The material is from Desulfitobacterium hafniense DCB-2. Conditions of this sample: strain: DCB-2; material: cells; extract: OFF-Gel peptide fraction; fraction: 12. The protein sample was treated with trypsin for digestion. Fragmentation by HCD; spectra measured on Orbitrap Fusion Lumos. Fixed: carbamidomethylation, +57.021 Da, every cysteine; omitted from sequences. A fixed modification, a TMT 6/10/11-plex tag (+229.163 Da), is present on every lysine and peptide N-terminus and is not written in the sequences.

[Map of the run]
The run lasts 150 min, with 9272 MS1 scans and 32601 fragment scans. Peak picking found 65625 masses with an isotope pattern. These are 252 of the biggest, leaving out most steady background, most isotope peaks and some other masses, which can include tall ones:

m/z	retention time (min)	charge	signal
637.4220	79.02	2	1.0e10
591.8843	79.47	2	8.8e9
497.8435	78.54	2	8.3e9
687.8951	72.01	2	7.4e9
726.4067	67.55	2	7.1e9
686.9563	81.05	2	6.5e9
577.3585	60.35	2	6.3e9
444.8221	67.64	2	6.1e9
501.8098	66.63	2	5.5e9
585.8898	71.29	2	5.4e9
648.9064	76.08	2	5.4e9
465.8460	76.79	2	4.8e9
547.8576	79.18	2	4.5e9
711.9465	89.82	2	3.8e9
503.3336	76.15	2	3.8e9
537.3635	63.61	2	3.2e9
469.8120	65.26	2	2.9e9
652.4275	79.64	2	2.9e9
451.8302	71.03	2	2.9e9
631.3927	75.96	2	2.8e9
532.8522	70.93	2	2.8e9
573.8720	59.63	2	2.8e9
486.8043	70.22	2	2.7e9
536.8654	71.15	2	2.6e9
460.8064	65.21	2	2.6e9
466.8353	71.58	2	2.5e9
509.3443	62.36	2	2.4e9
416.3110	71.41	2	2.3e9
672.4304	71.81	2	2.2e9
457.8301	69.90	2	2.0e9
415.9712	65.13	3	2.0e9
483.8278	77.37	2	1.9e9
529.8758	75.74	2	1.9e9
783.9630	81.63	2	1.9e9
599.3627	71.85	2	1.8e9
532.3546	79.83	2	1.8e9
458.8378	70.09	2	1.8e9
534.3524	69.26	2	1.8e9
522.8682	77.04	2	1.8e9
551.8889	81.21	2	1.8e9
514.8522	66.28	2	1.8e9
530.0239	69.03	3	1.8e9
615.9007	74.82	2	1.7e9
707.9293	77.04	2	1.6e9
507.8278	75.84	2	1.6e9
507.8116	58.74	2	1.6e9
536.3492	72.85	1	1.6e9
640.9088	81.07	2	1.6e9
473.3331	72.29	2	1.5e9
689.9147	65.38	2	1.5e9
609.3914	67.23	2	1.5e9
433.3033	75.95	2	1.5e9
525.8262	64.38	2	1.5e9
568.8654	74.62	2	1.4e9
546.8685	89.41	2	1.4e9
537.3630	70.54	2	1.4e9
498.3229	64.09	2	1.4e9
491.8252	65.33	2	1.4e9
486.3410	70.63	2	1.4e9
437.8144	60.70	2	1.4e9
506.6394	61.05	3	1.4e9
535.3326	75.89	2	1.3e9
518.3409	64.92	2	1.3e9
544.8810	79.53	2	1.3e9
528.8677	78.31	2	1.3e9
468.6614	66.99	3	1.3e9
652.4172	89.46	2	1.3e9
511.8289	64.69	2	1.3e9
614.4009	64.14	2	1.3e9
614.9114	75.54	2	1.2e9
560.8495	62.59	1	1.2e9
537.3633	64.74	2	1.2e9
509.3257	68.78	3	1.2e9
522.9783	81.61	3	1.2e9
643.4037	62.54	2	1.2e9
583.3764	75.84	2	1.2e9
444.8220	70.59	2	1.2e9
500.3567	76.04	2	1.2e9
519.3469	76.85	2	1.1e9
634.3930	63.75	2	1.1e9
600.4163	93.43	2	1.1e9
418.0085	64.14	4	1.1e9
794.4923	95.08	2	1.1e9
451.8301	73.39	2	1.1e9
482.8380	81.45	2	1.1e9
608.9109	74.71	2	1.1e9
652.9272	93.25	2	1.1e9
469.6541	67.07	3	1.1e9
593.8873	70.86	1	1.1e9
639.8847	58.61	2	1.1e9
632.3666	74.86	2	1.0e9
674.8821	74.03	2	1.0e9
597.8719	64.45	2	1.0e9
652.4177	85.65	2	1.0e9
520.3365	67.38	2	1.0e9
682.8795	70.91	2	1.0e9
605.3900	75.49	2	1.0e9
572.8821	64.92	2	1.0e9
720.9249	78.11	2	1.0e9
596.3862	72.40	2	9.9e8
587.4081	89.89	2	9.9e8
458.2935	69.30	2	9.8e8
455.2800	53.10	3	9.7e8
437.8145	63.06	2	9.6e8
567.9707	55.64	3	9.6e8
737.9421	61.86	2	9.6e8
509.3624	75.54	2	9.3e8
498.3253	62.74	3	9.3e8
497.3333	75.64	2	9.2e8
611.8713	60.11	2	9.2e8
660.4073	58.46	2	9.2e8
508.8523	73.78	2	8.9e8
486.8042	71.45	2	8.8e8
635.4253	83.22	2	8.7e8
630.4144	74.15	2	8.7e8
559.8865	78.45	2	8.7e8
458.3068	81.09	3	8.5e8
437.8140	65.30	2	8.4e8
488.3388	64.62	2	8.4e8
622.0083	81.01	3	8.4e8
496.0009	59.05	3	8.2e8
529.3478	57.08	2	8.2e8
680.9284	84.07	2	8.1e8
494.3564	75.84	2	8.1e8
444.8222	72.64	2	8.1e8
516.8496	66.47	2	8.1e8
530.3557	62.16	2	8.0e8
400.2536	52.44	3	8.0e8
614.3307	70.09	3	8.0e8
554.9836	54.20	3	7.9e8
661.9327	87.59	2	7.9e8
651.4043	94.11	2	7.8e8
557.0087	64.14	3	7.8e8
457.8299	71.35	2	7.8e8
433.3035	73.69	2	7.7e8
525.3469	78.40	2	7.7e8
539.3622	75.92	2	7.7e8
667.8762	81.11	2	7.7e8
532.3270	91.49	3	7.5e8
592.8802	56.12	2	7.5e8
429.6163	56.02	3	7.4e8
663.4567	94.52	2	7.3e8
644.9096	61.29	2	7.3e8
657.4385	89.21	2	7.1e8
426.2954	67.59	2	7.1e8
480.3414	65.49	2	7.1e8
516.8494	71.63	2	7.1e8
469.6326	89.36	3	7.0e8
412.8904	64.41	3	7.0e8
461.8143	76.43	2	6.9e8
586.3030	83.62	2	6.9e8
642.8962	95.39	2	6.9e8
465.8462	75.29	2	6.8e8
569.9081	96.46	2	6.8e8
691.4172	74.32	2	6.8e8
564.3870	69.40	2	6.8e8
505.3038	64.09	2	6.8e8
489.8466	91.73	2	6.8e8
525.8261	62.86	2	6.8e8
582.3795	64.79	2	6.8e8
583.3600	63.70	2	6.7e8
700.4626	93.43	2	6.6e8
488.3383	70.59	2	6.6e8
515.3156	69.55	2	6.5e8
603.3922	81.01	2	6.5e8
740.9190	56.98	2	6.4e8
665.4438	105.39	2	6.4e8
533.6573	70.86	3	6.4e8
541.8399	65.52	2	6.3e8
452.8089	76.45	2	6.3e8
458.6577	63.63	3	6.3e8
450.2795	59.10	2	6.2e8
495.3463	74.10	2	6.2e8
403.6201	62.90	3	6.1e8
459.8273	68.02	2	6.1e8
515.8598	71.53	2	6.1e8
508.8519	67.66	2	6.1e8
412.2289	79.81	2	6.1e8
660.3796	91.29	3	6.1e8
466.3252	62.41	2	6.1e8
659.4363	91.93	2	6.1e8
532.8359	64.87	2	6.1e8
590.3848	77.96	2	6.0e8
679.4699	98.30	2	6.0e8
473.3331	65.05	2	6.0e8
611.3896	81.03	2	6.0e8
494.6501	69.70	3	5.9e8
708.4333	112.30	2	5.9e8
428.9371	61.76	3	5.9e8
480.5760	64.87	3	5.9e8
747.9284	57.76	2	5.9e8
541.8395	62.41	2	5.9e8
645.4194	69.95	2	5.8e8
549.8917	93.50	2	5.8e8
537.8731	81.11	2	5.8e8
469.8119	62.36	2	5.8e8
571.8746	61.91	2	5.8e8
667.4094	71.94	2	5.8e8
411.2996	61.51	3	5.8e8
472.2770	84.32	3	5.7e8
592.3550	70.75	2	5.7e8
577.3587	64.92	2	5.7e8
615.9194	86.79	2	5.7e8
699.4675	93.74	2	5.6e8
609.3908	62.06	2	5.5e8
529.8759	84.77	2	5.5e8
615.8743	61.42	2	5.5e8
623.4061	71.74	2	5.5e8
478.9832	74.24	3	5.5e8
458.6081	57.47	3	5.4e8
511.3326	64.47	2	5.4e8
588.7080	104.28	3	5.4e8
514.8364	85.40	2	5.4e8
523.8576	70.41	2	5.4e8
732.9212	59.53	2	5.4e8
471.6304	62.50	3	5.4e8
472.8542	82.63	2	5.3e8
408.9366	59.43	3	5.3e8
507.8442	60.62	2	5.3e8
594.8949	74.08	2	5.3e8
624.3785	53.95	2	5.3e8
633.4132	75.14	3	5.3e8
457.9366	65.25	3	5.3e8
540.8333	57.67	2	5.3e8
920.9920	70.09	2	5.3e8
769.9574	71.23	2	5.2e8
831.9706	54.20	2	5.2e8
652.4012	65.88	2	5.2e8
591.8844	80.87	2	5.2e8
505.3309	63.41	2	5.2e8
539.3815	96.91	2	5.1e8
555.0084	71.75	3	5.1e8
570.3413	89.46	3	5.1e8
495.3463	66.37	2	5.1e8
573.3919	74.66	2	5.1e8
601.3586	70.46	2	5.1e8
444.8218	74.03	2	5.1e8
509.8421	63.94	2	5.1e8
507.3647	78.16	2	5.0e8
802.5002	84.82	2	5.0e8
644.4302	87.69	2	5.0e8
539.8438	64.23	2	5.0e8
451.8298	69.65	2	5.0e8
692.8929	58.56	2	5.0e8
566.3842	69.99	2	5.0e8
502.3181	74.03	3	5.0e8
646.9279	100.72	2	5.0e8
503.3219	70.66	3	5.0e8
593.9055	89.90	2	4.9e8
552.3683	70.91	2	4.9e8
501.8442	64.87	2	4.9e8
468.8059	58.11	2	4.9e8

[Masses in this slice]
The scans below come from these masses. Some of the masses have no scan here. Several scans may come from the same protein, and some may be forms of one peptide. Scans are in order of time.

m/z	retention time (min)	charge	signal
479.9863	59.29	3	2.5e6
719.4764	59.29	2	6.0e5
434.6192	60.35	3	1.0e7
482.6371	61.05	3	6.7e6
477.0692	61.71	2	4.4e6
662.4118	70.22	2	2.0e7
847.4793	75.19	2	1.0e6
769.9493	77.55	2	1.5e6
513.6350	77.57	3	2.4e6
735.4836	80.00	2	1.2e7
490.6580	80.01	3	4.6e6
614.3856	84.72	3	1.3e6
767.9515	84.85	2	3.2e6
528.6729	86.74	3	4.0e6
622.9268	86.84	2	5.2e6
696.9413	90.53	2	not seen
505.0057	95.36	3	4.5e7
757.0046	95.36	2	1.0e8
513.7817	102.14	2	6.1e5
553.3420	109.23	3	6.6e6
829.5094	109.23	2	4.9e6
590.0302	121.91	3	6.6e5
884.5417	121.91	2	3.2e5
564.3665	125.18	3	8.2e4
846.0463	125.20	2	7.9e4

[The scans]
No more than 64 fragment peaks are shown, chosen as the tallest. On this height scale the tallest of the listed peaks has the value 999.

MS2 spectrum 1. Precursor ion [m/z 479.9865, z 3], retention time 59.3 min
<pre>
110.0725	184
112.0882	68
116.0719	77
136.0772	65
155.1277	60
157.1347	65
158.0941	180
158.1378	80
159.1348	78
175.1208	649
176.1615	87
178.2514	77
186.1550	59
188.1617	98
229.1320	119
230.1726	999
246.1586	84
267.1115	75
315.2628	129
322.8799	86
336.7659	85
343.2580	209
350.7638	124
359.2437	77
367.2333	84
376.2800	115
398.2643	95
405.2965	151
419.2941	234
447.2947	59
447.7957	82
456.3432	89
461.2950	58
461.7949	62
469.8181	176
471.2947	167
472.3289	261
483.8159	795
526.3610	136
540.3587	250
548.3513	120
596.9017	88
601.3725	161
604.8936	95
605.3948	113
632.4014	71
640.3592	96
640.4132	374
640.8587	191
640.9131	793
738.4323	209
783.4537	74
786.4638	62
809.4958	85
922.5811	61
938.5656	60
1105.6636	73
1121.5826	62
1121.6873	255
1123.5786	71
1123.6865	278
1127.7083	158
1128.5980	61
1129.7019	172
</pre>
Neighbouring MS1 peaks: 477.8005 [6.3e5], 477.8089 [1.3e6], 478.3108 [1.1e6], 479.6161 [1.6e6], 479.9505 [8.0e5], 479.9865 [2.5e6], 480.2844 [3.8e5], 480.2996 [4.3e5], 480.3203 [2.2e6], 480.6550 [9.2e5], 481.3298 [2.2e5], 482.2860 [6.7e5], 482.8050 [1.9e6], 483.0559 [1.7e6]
Best match: LKHEIIAR
Reliability: 0.99
Could also be: nothing close
Fragment annotation: intact tag at 230.17, b4(2+) at 483.82, y1 at 175.12, y4 at 472.33, b5(2+) at 540.36, b3(2+) at 419.29, b1 at 343.26, y6 at 738.43, imm(H) at 110.07, y1-17 at 158.09, y5 at 601.37, a1 at 315.26, b2(2+) at 350.76, y7(2+) at 548.35, y2-17 at 229.13, b6(2+) at 596.90, y2 at 246.16, y3 at 359.24, imm(R-17) at 112.09

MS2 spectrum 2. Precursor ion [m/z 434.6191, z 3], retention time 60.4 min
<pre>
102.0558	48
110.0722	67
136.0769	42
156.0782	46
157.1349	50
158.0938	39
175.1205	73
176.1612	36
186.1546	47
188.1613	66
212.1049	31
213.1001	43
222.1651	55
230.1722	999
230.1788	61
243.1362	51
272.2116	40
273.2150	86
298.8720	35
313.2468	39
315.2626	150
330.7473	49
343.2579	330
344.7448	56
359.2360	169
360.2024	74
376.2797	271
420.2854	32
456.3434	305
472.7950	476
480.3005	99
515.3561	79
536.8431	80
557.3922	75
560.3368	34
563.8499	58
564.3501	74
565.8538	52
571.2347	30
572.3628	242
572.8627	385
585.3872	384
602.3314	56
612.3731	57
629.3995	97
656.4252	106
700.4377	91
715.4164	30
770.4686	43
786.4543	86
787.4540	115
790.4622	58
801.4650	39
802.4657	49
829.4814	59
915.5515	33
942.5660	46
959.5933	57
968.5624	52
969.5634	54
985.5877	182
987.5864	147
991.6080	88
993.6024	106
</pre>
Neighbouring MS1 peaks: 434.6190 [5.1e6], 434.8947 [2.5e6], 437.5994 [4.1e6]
Best match: ILEANRK
Reliability: 0.98
Could also be: nothing close
Fragment annotation: intact tag at 230.17, b3 at 585.39, b1 at 343.26, b2 at 456.34, y1 at 376.28, y4(2+) at 359.24, a1 at 315.26, b4 at 656.43, y6(2+) at 480.30, y3-17 at 629.40, y4-17 at 700.44, y2-17 at 515.36, a3 at 557.39, y5-17 at 829.48, y6 at 959.59, imm(E) at 102.06, y6-17 at 942.57, b5 at 770.47

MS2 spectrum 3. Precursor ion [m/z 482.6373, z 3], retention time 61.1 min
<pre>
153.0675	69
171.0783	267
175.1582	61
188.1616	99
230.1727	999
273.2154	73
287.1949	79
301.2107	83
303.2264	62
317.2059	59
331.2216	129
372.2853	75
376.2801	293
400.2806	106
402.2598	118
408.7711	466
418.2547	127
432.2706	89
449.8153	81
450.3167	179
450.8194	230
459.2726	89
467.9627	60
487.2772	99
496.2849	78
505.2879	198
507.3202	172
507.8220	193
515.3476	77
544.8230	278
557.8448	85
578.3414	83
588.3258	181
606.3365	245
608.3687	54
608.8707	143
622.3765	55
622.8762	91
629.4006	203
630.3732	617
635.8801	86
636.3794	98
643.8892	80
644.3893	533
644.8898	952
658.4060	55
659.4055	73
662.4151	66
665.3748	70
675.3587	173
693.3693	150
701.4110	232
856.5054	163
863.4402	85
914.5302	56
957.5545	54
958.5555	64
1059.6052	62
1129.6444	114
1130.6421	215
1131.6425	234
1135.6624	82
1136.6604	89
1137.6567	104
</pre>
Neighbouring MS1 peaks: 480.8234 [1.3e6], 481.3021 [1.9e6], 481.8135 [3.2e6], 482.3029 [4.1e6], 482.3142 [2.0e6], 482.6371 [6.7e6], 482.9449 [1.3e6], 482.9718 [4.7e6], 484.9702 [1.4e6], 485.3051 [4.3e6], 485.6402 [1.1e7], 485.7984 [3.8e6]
Best match: ATLDAVNRK
Reliability: 0.99
Could also be: nothing close
Fragment annotation: intact tag at 230.17, b4 at 630.37, y5(2+) at 408.77, y1 at 376.28, b5 at 701.41, y3-17 at 629.40, b2 at 402.26, b1 at 301.21, b3 at 515.35, a1 at 273.22, b7 at 914.53

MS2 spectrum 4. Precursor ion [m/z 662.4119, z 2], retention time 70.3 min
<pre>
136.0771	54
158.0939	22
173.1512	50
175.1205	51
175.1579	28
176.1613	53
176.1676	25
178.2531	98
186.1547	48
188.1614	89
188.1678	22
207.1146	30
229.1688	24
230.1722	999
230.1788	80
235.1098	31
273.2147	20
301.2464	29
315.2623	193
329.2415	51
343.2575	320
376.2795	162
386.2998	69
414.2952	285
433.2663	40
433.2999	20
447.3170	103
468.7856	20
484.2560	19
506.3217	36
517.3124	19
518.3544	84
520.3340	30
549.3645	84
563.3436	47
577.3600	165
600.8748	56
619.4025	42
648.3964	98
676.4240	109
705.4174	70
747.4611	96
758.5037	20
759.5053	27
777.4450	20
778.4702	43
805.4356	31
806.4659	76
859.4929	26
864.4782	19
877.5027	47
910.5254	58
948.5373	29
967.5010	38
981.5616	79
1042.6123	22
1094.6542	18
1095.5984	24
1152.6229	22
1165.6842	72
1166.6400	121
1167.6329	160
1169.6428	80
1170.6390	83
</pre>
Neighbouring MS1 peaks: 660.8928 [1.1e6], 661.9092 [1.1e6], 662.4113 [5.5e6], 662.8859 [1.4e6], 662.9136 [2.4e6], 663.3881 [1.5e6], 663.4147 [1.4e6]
Best match: LAYAGTAAK
Reliability: 0.99
Could also be: nothing close
Fragment annotation: intact tag at 230.17, b1 at 343.26, b2 at 414.30, a1 at 315.26, b3 at 577.36, y1 at 376.28, y5 at 676.42, y2 at 447.32, b4 at 648.40, y6 at 747.46, a3 at 549.36, y3 at 518.35, y8 at 981.56, b6 at 806.47, b5 at 705.42, a2 at 386.30, y7 at 910.53, imm(Y) at 136.08, b7 at 877.50, a6 at 778.47, y4 at 619.40, internal AY at 235.11, internal AY-28 at 207.11, b8 at 948.54, b7-18 at 859.49

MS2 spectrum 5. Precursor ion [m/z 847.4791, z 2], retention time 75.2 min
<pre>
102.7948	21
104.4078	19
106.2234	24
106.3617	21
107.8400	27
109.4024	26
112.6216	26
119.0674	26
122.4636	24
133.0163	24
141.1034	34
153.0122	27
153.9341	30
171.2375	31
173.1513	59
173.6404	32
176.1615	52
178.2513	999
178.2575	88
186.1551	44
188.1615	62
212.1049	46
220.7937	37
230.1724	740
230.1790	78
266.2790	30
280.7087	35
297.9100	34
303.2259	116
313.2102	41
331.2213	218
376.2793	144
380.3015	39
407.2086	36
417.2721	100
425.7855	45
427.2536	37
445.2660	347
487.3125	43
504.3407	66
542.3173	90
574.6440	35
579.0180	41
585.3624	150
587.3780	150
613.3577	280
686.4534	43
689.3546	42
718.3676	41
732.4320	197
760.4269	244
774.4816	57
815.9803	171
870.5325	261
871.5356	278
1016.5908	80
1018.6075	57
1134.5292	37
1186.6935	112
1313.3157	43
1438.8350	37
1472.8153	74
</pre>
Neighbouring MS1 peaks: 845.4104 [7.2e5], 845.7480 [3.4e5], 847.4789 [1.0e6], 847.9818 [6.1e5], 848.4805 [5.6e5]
Best match: TNPAFPSVM(ox)QK
Reliability: 0.90
Could also be: nothing close
Fragment annotation: intact tag at 230.17, b2 at 445.27, b4 at 613.36, y6-64 13C at 871.54, y6-64 at 870.53, b5 at 760.43, b1 at 331.22, y4-18 at 732.43, a4 at 585.36, y3-64 at 587.38, y1 at 376.28, a1 at 303.23, a2 at 417.27, b3 at 542.32, y2 at 504.34, y2-17 at 487.31, b2-18 at 427.25

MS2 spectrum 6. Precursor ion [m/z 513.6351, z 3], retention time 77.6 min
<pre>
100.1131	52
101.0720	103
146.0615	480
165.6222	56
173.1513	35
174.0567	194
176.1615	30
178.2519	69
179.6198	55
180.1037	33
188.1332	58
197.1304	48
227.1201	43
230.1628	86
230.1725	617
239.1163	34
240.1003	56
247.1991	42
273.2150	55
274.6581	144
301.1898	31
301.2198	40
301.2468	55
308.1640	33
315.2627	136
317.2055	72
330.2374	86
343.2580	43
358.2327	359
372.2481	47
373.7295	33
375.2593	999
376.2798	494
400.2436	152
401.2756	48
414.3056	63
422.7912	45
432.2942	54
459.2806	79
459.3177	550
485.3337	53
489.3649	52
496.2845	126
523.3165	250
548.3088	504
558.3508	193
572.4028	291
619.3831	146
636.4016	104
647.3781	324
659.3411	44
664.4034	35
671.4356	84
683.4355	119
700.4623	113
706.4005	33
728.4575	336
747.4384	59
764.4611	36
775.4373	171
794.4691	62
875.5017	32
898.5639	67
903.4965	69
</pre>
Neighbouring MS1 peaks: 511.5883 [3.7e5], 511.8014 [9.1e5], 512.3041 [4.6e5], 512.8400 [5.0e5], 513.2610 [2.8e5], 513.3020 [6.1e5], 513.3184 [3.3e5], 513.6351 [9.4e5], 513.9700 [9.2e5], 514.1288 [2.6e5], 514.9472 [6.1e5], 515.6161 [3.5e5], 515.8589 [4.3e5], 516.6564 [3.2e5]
Best match: QW(kyn)VQQLM(ox)K
Reliability: 0.90
Could also be: nothing close
Fragment annotation: intact tag at 230.17, y2-64 at 459.32, b2 at 548.31, y1 at 376.28, b1 at 358.23, b3 at 647.38, y3-64 at 572.40, y2 at 523.32, b4 at 775.44, a3 at 619.38, y4-64 at 700.46, y3 at 636.40, imm(Q) at 101.07, a1 at 330.24, b5 at 903.50, y4-17 at 747.44, y4 at 764.46, y5-17 at 875.50

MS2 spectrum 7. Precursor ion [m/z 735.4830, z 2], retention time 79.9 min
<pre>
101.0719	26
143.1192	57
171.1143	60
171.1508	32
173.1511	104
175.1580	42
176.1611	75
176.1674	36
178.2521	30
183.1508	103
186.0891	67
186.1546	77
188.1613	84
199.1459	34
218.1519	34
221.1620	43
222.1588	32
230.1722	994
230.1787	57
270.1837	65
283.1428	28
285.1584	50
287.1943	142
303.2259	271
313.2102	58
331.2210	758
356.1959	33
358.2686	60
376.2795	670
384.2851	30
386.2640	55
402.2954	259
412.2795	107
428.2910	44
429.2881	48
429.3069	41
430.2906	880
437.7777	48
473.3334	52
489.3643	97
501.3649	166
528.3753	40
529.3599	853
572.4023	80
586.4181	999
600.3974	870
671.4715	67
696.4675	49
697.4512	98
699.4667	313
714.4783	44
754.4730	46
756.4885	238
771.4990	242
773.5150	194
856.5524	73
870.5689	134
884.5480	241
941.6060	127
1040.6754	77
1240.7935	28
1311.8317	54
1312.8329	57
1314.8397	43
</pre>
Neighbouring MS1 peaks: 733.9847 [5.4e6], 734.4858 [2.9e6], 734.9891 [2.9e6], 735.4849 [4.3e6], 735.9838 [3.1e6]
Best match: TVVAVGQPIK
Reliability: 0.99
Could also be: nothing close
Fragment annotation: y3 at 586.42, intact tag at 230.17, b2 at 430.29, b4 at 600.40, b3 at 529.36, b1 at 331.22, y1 at 376.28, b5 at 699.47, a1 at 303.23, a2 at 402.30, y5 at 771.50, b7 at 884.55, b6 at 756.49, a3 at 501.36, y6 at 870.57, y7 at 941.61, b2-18 at 412.28, y4-17 at 697.45, y2 at 489.36, a4 at 572.40, y8 at 1040.68, a7 at 856.55, internal GQ at 186.09, a5 at 671.47, internal VVA at 270.18, y1-18 at 358.27, internal VA at 171.11, internal VA-28 at 143.12, internal VGQ at 285.16, y4-18 at 696.47, y5-17 at 754.47, y4 at 714.48, internal VV at 199.15, internal AVGQ at 356.20, internal VV-28 at 171.15, internal GQP at 283.14, imm(Q) at 101.07

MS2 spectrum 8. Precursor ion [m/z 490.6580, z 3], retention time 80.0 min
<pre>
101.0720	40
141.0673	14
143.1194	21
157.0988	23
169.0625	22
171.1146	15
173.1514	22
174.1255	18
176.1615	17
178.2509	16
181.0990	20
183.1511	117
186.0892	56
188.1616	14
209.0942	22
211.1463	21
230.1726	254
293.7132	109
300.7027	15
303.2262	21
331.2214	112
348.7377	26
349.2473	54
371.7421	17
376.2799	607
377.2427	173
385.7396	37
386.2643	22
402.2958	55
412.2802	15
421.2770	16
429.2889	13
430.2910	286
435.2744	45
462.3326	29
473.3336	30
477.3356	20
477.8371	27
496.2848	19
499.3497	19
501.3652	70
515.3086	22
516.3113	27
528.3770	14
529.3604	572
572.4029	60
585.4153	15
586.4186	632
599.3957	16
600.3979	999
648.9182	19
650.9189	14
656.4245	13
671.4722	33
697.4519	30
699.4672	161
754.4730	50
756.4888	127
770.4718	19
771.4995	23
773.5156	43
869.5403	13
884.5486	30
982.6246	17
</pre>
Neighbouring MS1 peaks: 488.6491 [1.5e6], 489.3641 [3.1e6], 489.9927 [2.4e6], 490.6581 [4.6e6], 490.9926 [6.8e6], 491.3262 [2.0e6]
The same neutral mass as scan 7, in a different charge state and at about the same time. Shared peaks include that scan's b3, b4, b5, b6, b7, y1, y3 and y5.
Best match: TVVAVGQPIK
Reliability: 0.99
Could also be: nothing close
Fragment annotation: b4 at 600.40, y3 at 586.42, y1 at 376.28, b3 at 529.36, b2 at 430.29, intact tag at 230.17, b5 at 699.47, b6 at 756.49, internal PI-28 at 183.15, b1 at 331.22, y3(2+) at 293.71, a3 at 501.37, a4 at 572.40, internal GQ at 186.09, a2 at 402.30, y5-17 at 754.47, imm(Q) at 101.07, a5 at 671.47, y4-17 at 697.45, b7 at 884.55, internal VG at 157.10, y5 at 771.50, a1 at 303.23, internal PI at 211.15, internal VA-28 at 143.12, b2-18 at 412.28, internal VA at 171.11

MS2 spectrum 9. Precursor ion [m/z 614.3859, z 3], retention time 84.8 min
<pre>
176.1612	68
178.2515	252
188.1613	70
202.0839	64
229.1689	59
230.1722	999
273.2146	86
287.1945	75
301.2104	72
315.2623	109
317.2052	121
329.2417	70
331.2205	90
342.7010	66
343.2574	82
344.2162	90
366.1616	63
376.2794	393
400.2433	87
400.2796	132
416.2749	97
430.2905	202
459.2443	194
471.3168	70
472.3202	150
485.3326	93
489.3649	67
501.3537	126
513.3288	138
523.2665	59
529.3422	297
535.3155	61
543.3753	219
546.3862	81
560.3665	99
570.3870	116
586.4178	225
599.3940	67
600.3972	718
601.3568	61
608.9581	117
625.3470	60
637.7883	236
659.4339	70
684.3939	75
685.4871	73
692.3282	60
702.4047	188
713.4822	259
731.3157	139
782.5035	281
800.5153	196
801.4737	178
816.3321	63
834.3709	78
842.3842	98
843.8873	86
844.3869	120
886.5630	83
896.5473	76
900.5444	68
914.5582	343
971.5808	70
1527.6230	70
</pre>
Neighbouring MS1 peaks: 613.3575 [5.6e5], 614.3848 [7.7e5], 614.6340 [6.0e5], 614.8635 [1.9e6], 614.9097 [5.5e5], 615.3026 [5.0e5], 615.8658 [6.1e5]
Against scan 8, the neutral mass is about 371.18 Da heavier. The peaks in common include that scan's y1 and y3. Shifted by that mass: scan 8's b1 to 702.40 (b5 here), b2 to 801.47 (b6 here), b3 to 900.54 (b7 here), b4 to 971.58 (b8 here).
Best match: VTGNTVVAVGQPIK
Reliability: 0.99
Could also be: nothing close
Fragment annotation: intact tag at 230.17, y1 at 376.28, y3 at 586.42, b2 at 430.29, b5 at 702.40, b6 at 801.47, b5-18 at 684.39, b8 at 971.58, b1 at 329.24, b7 at 900.54, y2 at 489.36, b4 at 601.36

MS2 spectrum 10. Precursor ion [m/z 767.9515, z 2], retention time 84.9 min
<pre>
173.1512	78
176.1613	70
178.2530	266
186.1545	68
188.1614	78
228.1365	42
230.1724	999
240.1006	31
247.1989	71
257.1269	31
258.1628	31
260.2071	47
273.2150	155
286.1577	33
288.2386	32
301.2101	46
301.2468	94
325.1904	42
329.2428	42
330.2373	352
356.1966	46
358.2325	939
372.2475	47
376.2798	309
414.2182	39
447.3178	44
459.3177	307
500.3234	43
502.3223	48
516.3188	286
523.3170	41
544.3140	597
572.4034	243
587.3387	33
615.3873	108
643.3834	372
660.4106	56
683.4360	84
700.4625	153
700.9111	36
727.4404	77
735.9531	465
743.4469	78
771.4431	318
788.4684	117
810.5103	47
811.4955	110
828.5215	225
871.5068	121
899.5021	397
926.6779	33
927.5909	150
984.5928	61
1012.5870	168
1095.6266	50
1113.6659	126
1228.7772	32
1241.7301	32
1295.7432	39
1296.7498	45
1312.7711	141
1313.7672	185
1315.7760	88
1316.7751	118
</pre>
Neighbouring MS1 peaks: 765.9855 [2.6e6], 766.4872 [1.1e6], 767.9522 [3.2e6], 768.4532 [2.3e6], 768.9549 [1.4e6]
Against scan 6, the neutral mass is about 4.00 Da lighter. The peaks in common include that scan's b1, y1 and y2. Moved by the same mass: that scan's b2 to 544.31, b3 to 643.38, b4 to 771.44, b5 to 899.50.
Best match: QWVQQLM(ox)K
Reliability: 0.90
Could also be: nothing close
Fragment annotation: intact tag at 230.17, b1 at 358.23, b2 at 544.31, precursor-64(2+) at 735.95, b5 at 899.50, b3 at 643.38, a1 at 330.24, b4 at 771.44, y1 at 376.28, y2-64 at 459.32, a2 at 516.32, y3-64 at 572.40, y5-64 at 828.52, b6 at 1012.59, y4-64 at 700.46, y6-64 at 927.59, y7-64 at 1113.67, a5 at 871.51, a3 at 615.39, a4 at 743.45, a6 at 984.59, b7-64 at 1095.63, internal VQQ at 356.20, internal VQ at 228.14, y2 at 523.32, internal WVQ at 414.22, internal WV at 286.16, internal WV-28 at 258.16, internal QQ at 257.13

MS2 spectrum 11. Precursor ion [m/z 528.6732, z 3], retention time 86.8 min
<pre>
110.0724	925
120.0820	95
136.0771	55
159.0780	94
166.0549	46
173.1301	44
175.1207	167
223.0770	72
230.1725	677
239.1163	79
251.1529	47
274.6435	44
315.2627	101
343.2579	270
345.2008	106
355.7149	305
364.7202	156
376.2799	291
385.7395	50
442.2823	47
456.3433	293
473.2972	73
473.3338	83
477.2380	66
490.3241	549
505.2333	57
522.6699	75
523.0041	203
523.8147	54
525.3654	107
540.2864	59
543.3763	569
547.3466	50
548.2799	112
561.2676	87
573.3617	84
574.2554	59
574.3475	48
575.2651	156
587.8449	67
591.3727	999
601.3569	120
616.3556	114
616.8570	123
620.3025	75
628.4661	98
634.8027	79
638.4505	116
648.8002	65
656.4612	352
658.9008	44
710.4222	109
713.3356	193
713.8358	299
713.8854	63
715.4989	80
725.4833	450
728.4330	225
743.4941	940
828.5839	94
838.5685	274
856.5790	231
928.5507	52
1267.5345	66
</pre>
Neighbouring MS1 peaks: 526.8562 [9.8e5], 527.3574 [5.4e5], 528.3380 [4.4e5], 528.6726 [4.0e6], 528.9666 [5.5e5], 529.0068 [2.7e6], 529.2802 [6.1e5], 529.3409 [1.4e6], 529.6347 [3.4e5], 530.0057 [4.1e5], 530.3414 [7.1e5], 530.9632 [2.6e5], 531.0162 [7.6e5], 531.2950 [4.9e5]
Best match: LISISLHTNK
Reliability: 0.99
Could also be: nothing close
Fragment annotation: y3 at 591.37, b5 at 743.49, imm(H) at 110.07, intact tag at 230.17, b3 at 543.38, y2 at 490.32, b5-18 at 725.48, b4 at 656.46, y4-18(2+) at 355.71, b2 at 456.34, y1 at 376.28, b6-18 at 838.57, b1 at 343.26, b6 at 856.58, y4 at 728.43, y4(2+) at 364.72, b4-18 at 638.45, y4-18 at 710.42, b3-18 at 525.37, a1 at 315.26, a4 at 628.47, a6 at 828.58, y3-18 at 573.36, a5 at 715.50, internal HT at 239.12, precursor-18(3+) at 522.67, y2-17 at 473.30, y6 at 928.55, y3-17 at 574.35, internal LH at 251.15

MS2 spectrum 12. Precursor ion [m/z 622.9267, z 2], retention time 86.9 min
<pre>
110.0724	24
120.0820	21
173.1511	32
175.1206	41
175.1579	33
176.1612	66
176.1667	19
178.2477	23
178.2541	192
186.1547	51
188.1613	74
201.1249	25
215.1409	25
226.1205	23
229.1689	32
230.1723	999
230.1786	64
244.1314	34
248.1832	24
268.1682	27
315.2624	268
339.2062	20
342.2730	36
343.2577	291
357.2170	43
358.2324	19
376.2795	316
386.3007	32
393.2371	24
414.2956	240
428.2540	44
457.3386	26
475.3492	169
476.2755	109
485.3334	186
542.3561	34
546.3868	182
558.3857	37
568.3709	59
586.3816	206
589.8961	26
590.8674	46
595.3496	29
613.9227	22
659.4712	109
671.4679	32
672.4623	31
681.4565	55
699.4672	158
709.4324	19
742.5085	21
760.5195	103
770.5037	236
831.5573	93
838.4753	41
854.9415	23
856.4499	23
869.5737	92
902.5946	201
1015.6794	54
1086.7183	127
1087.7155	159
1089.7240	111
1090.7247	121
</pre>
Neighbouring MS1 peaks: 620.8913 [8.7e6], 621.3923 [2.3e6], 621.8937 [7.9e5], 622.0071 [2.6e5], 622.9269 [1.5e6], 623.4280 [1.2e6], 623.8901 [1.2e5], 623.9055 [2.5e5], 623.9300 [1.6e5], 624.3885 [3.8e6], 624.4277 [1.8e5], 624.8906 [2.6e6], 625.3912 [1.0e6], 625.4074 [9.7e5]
Best match: IAATLAVK
Reliability: 0.99
Could also be: nothing close
Fragment annotation: intact tag at 230.17, y1 at 376.28, b1 at 343.26, a1 at 315.26, b2 at 414.30, b6 at 770.50, b4 at 586.38, y7 at 902.59, b3 at 485.33, y3 at 546.39, y2 at 475.35, b5 at 699.47, y4 at 659.47, y5 at 760.52, y6 at 831.56, b7 at 869.57, b4-18 at 568.37, b5-18 at 681.46, internal AATL at 357.22, a4 at 558.39, internal AAT at 244.13, a2 at 386.30, a5 at 671.47, a3 at 457.34, internal TL at 215.14, internal AAT-18 at 226.12, precursor-18(2+) at 613.92, y5-18 at 742.51

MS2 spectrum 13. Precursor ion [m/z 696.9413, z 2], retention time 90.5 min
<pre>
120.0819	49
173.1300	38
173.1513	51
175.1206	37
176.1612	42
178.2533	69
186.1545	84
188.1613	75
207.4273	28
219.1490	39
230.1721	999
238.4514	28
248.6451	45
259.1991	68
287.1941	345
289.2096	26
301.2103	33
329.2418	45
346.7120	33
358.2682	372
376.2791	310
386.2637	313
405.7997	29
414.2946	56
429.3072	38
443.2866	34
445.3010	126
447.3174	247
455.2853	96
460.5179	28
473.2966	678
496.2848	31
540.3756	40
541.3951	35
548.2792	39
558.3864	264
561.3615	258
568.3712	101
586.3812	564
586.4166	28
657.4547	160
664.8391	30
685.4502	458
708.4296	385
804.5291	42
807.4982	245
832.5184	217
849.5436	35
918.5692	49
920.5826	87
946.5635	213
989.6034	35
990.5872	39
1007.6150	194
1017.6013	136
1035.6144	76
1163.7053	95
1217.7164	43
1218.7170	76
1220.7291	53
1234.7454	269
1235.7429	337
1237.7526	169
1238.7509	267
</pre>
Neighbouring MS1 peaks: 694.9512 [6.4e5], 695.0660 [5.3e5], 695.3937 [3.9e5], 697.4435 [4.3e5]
Best match: GVSIVFNAK
Reliability: 0.99
Could also be: nothing close
Fragment annotation: intact tag at 230.17, b3 at 473.30, b4 at 586.38, b5 at 685.45, y4 at 708.43, a2 at 358.27, b1 at 287.19, b2 at 386.26, y1 at 376.28, a4 at 558.39, y3 at 561.36, y2 at 447.32, y5 at 807.50, b6 at 832.52, b7 at 946.56, y7 at 1007.62, a5 at 657.45, b8 at 1017.60, a3 at 445.30, b4-18 at 568.37, b3-18 at 455.29, y6 at 920.58, a1 at 259.20, imm(F) at 120.08, a7 at 918.57, a6 at 804.53, y7-17 at 990.59, y2-18 at 429.31, y7-18 at 989.60

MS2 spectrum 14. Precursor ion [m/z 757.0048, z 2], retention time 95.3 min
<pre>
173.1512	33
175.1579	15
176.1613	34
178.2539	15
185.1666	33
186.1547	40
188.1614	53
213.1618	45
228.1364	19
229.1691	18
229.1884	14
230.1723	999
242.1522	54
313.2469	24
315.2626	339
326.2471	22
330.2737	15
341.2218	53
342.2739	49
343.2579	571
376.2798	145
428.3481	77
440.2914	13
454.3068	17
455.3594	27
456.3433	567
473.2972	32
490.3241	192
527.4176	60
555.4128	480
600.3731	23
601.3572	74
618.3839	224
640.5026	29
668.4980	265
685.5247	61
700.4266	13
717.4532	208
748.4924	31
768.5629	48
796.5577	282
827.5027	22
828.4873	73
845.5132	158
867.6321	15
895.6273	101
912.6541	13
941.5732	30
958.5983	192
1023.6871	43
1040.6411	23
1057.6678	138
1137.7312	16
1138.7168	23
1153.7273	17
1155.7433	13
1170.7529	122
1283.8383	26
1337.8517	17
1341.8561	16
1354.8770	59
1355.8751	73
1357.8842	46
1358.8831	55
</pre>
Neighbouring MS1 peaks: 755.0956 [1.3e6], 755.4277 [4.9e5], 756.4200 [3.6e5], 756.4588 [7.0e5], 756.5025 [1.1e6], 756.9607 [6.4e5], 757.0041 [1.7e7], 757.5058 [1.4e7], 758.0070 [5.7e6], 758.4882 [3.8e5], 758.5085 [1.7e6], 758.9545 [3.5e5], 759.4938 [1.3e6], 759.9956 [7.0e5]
Best match: IIVLQVQNK
Reliability: 0.99
Could also be: nothing close
Fragment annotation: intact tag at 230.17, b1 at 343.26, b2 at 456.34, b3 at 555.41, a1 at 315.26, b5 at 796.56, b4 at 668.50, y3 at 618.38, y4 at 717.45, y6 at 958.60, y2 at 490.32, y5 at 845.51, y1 at 376.28, y7 at 1057.67, y8 at 1170.75, b6 at 895.63, a2 at 428.35, y3-17 at 601.36, y5-17 at 828.49, a3 at 527.42, internal LQ at 242.15, internal VLQ at 341.22, a5 at 768.56, internal IV at 213.16, b7 at 1023.69, internal IV-28 at 185.17, y2-17 at 473.30, precursor-17(2+) at 748.49, y6-17 at 941.57, a4 at 640.50, y3-18 at 600.37, y7-17 at 1040.64, internal IVL at 326.25, internal QV at 228.14, internal IVLQ at 454.31, y8-17 at 1153.73, b8 at 1137.73, a6 at 867.63, y4-17 at 700.43, internal VLQV at 440.29

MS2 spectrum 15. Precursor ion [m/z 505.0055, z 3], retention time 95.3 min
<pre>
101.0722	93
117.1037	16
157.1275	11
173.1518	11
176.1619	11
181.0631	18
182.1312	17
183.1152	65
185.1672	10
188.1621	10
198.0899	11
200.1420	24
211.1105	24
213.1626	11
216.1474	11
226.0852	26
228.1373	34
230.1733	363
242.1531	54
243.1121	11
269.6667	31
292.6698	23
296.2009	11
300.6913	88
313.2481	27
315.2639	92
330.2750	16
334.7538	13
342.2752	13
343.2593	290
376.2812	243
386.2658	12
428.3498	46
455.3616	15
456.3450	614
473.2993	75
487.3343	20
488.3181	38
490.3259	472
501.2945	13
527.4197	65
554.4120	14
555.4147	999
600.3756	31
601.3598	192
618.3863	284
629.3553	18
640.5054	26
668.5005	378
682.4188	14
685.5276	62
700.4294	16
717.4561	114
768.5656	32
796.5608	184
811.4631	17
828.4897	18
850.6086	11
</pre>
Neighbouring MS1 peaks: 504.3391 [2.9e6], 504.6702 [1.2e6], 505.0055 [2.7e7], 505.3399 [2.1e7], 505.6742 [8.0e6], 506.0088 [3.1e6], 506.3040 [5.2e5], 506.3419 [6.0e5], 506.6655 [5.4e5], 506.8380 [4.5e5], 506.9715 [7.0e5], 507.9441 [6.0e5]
The same neutral mass as scan 14, in a different charge state and at about the same time. Shared peaks include that scan's b2, b3, b4, b5, y1, y2, y3 and y4.
Best match: IIVLQVQNK
Reliability: 0.99
Could also be: nothing close
Fragment annotation: b3 at 555.41, b2 at 456.35, y2 at 490.33, b4 at 668.50, intact tag at 230.17, b1 at 343.26, y3 at 618.39, y1 at 376.28, y3-17 at 601.36, b5 at 796.56, y4 at 717.46, imm(Q) at 101.07, a1 at 315.26, y2-17 at 473.30, a3 at 527.42, internal LQ at 242.15, a2 at 428.35, internal QV at 228.14, a5 at 768.57, y3-18 at 600.38, a4 at 640.51, internal QV-28 at 200.14, y5-17 at 828.49, y4-17 at 700.43, internal IV at 213.16, internal QN at 243.11, internal IV-28 at 185.17

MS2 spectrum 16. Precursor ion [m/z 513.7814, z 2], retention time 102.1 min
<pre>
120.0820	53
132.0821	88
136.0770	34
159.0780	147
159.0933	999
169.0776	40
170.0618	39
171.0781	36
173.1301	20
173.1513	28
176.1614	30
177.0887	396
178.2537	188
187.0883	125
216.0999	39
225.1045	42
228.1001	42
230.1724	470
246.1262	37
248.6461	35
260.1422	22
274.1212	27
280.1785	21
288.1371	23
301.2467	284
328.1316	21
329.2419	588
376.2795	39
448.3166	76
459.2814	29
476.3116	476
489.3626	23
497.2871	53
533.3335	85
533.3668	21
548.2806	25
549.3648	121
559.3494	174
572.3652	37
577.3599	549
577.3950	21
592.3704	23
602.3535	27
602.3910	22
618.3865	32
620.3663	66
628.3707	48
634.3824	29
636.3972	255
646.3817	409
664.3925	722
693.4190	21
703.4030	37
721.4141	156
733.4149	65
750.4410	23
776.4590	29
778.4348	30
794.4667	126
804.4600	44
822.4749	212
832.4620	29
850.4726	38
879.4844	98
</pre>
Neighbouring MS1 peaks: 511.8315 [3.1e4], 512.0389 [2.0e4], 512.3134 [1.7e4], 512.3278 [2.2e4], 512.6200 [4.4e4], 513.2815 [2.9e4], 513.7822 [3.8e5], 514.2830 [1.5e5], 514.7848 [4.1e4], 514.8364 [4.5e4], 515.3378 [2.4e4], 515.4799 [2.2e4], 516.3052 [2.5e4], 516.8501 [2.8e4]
Best match: no reliable match

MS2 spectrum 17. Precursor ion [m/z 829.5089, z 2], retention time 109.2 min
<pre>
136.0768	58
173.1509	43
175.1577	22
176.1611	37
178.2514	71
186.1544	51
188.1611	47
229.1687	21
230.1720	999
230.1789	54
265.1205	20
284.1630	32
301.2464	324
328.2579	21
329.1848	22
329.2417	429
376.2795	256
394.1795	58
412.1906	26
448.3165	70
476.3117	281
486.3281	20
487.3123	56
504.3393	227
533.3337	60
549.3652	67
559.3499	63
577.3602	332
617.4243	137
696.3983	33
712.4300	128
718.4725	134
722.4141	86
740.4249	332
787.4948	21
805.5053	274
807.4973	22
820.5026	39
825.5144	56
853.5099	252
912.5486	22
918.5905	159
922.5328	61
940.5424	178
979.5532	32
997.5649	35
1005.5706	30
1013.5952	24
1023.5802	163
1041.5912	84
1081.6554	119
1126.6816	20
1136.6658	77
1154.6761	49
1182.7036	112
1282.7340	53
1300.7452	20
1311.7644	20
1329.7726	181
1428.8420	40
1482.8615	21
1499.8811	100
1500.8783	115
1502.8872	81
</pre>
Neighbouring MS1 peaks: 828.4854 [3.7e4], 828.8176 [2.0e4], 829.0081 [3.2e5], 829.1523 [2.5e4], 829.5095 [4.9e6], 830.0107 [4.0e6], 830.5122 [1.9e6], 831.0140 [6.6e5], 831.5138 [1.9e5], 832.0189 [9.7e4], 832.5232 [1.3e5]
Best match: VFTYLSTLQK
Reliability: 0.99
Could also be: nothing close
Fragment annotation: intact tag at 230.17, b1 at 329.24, b4 at 740.42, b3 at 577.36, a1 at 301.25, b2 at 476.31, y5 at 805.51, y1 at 376.28, b5 at 853.51, y2 at 504.34, y9 at 1329.77, b6 at 940.54, b7-18 at 1023.58, y6 at 918.59, y3 at 617.42, y4 at 718.47, a4 at 712.43, y7 at 1081.66, y8 at 1182.70, b4-18 at 722.41, b7 at 1041.59, b8-18 at 1136.67, a2 at 448.32, a3 at 549.37, b3-18 at 559.35, b6-18 at 922.53, imm(Y) at 136.08, internal FTY-18 at 394.18, a5 at 825.51, y2-17 at 487.31, b9 at 1282.73, b8 at 1154.68, precursor-18(2+) at 820.50, internal FTY at 412.19, a7 at 1013.60, a6 at 912.55, y5-18 at 787.49, y2-18 at 486.33, a8 at 1126.68, internal TY at 265.12, y9-18 at 1311.76

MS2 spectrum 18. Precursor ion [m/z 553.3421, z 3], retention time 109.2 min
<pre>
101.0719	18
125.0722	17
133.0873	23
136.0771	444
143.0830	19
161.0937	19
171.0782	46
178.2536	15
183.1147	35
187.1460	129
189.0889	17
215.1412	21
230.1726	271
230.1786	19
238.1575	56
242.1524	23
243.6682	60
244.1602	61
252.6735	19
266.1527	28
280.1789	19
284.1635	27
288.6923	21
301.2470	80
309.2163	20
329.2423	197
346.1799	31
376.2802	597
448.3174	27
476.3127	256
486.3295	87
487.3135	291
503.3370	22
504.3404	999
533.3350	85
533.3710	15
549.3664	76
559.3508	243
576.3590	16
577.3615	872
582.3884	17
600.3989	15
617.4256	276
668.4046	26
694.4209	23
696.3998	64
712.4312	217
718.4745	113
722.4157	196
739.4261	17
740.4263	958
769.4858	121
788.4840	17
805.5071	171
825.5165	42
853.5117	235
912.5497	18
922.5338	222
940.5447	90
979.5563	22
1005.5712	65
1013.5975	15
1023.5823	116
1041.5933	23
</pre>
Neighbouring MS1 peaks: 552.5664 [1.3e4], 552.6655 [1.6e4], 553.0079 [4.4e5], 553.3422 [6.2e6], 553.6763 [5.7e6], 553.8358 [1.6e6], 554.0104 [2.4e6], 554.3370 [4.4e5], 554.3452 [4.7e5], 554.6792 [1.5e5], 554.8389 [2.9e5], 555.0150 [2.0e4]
Same neutral mass as scan 17, at another charge and at about the same time. Recurring here: that scan's b5, b6, b7, y1, y2, y3, y4 and y5.
Best match: VFTYLSTLQK
Reliability: 0.99
Could also be: nothing close
Fragment annotation: y2 at 504.34, b4 at 740.43, b3 at 577.36, y1 at 376.28, imm(Y) at 136.08, y2-17 at 487.31, y3 at 617.43, intact tag at 230.17, b2 at 476.31, b3-18 at 559.35, b5 at 853.51, b6-18 at 922.53, a4 at 712.43, b1 at 329.24, b4-18 at 722.42, y5 at 805.51, internal TL-28 at 187.15, b7-18 at 1023.58, y4 at 718.47, b6 at 940.54, y2-18 at 486.33, a1 at 301.25, a3 at 549.37, y2-17(2+) at 244.16, internal ST-18 at 171.08, a5 at 825.52, a2 at 448.32, b7 at 1041.59, internal LQ at 242.15, internal TL at 215.14, y3(2+) at 309.22, y2(2+) at 252.67, internal ST-28 at 161.09, imm(Q) at 101.07, a6 at 912.55, internal ST at 189.09, y5-17 at 788.48, y3-17 at 600.40, a7 at 1013.60

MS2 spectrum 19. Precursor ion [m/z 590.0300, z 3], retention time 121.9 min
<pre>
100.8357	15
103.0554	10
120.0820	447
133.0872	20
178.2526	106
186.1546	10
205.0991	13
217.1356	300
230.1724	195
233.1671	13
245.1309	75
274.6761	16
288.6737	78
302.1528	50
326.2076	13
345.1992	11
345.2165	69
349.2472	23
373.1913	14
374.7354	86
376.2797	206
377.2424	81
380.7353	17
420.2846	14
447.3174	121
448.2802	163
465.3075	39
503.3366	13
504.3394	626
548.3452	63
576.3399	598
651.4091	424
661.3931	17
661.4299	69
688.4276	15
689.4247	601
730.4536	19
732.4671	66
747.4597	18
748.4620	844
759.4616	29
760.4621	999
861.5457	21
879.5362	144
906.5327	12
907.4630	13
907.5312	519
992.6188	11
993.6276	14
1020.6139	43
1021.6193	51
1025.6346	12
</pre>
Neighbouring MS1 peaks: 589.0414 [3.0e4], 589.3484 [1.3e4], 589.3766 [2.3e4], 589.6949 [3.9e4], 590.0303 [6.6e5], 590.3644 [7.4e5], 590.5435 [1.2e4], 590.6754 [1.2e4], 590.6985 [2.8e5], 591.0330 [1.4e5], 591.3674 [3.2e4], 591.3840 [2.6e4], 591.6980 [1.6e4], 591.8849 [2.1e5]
Best match: FAQLAFIPFGAK
Reliability: 0.99
Could also be: nothing close
Fragment annotation: b5 at 760.46, y5 at 748.46, y3 at 504.34, b4 at 689.42, b3 at 576.34, b6 at 907.53, imm(F) at 120.08, y4 at 651.41, internal PF-28 at 217.14, y1 at 376.28, intact tag at 230.17, b2 at 448.28, a6 at 879.54, y2 at 447.32, y5(2+) at 374.74, b1 at 377.24, internal PF at 245.13, a4 at 661.43, a5 at 732.47, a3 at 548.35, b7 13C at 1021.62, internal PFG at 302.15, b7 at 1020.61, a1 at 349.25, y6 at 861.55, internal PFGA at 373.19, a2 at 420.28, y4(2+) at 326.21, internal FG at 205.10, a7 at 992.62

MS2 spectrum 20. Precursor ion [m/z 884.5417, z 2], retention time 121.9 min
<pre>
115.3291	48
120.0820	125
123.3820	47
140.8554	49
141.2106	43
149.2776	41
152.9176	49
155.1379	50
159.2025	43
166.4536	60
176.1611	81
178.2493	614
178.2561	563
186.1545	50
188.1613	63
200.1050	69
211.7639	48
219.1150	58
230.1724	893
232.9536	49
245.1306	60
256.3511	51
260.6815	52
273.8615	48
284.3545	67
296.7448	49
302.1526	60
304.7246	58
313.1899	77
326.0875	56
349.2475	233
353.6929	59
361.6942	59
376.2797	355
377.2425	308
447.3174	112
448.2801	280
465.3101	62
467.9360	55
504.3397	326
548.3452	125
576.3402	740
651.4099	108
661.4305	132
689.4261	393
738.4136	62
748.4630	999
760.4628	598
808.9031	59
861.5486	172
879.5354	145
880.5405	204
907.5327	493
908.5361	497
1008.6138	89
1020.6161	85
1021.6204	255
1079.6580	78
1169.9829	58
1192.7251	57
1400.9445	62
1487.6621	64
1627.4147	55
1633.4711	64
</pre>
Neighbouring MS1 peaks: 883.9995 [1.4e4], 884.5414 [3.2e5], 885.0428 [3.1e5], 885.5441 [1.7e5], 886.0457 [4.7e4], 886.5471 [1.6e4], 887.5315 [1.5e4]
The same neutral mass as scan 19, in a different charge state and at about the same time. Recurring here: scan 19's b6, b7, y1, y2, y3, y4, y5 and y6.
Best match: FAQLAFIPFGAK
Reliability: 0.99
Could also be: nothing close
Fragment annotation: y5 at 748.46, intact tag at 230.17, b3 at 576.34, b5 at 760.46, b6 13C at 908.54, b6 at 907.53, b4 at 689.43, y1 at 376.28, y3 at 504.34, b1 at 377.24, b2 at 448.28, a1 at 349.25, y6 at 861.55, a6 at 879.54, a4 at 661.43, imm(F) at 120.08, a3 at 548.35, y2 at 447.32, y4 at 651.41, y7 at 1008.61, b7 at 1020.62, y8 at 1079.66, internal AQL at 313.19, internal AQ at 200.11, internal PF at 245.13, internal PFG at 302.15, internal AF at 219.12

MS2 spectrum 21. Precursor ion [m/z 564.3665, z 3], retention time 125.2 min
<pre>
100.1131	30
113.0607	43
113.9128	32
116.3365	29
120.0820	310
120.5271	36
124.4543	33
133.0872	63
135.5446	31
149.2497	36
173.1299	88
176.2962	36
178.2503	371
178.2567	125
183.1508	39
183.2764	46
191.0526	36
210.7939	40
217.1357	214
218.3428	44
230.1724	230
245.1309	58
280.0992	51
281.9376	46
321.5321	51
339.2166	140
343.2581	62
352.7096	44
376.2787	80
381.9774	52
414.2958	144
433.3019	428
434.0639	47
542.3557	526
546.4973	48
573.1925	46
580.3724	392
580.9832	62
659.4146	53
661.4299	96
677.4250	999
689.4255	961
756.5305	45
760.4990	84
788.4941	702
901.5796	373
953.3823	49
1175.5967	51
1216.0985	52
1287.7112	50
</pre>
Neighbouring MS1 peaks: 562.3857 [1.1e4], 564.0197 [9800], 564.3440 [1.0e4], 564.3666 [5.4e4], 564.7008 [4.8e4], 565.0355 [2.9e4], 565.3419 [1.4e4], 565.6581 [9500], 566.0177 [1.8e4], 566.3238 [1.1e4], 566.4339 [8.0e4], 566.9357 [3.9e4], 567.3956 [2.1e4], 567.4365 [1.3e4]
Best match: IAQFVLLPFGK
Reliability: 0.99
Could also be: nothing close
Fragment annotation: y4 at 677.43, b4 at 689.43, b5 at 788.49, b3 at 542.36, y2 at 433.30, y3 at 580.37, b6 at 901.58, imm(F) at 120.08, intact tag at 230.17, internal PF-28 at 217.14, b2 at 414.30, y4(2+) at 339.22, a4 at 661.43, a5 at 760.50, y1 at 376.28, b1 at 343.26, internal PF at 245.13, y4-18 at 659.41

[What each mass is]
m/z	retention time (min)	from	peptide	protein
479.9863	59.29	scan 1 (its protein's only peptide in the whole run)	LKHEIIAR	Uncharacterized protein (B8FXS5) (rests on one peptide)
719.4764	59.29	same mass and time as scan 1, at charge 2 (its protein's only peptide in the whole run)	LKHEIIAR	Uncharacterized protein (B8FXS5) (rests on one peptide)
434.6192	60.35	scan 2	ILEANRK	proA
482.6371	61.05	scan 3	ATLDAVNRK	Uncharacterized protein (B8G204)
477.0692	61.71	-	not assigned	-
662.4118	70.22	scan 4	LAYAGTAAK	proA
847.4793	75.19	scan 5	TNPAFPSVM(ox)QK	ATPase (B8FWK4)
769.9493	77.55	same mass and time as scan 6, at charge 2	QW(kyn)VQQLM(ox)K	proA
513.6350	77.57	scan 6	QW(kyn)VQQLM(ox)K	proA
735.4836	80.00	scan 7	TVVAVGQPIK	Methyl-accepting chemotaxis sensory transducer with Cache sensor (B8G2H9)
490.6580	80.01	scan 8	TVVAVGQPIK	Methyl-accepting chemotaxis sensory transducer with Cache sensor (B8G2H9)
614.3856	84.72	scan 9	VTGNTVVAVGQPIK	Methyl-accepting chemotaxis sensory transducer with Cache sensor (B8G2H9)
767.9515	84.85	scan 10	QWVQQLM(ox)K	proA
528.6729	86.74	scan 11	LISISLHTNK	Uncharacterized protein (B8G204)
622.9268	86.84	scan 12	IAATLAVK	ATPase (B8FWK4)
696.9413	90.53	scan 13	GVSIVFNAK	proA
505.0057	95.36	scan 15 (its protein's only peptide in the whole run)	IIVLQVQNK	Chemotaxis protein CheW (B8FTS0) (rests on one peptide)
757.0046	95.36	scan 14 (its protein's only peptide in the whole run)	IIVLQVQNK	Chemotaxis protein CheW (B8FTS0) (rests on one peptide)
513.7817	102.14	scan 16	not assigned	-
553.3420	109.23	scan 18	VFTYLSTLQK	Methyl-accepting chemotaxis sensory transducer with Cache sensor (B8G2H9)
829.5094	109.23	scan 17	VFTYLSTLQK	Methyl-accepting chemotaxis sensory transducer with Cache sensor (B8G2H9)
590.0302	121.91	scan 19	FAQLAFIPFGAK	Inner membrane component domain-containing protein (B8FVA3)
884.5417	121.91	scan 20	FAQLAFIPFGAK	Inner membrane component domain-containing protein (B8FVA3)
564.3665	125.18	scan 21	IAQFVLLPFGK	Inner membrane component domain-containing protein (B8FVA3)
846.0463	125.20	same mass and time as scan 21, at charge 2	IAQFVLLPFGK	Inner membrane component domain-containing protein (B8FVA3)

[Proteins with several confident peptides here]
- Scans 2, 4, 6, 10 and 13: 4 peptides of Gamma-glutamyl phosphate reductase (proA, B8FUB6). These scans cover residues 21-29, 47-53, 186-193 and 242-250 of its 417 residues.
- Scans 3 and 11: 2 peptides of Uncharacterized protein (Dhaf_0460, B8G204). These scans cover residues 99-108 and 207-215 of its 219 residues.
- Scans 5 and 12: 2 peptides of ATPase (Dhaf_4501, B8FWK4). These scans cover residues 116-126 and 263-270 of its 462 residues.
- Scans 7, 8, 9, 17 and 18: 3 peptides of Methyl-accepting chemotaxis sensory transducer with Cache sensor (Dhaf_3311, B8G2H9). These scans cover residues 116-125 and 180-193 of its 695 residues.
- Scans 19, 20 and 21: 2 peptides of Inner membrane component domain-containing protein (Dhaf_2585, B8FVA3). These scans cover residues 44-54 and 107-118 of its 120 residues.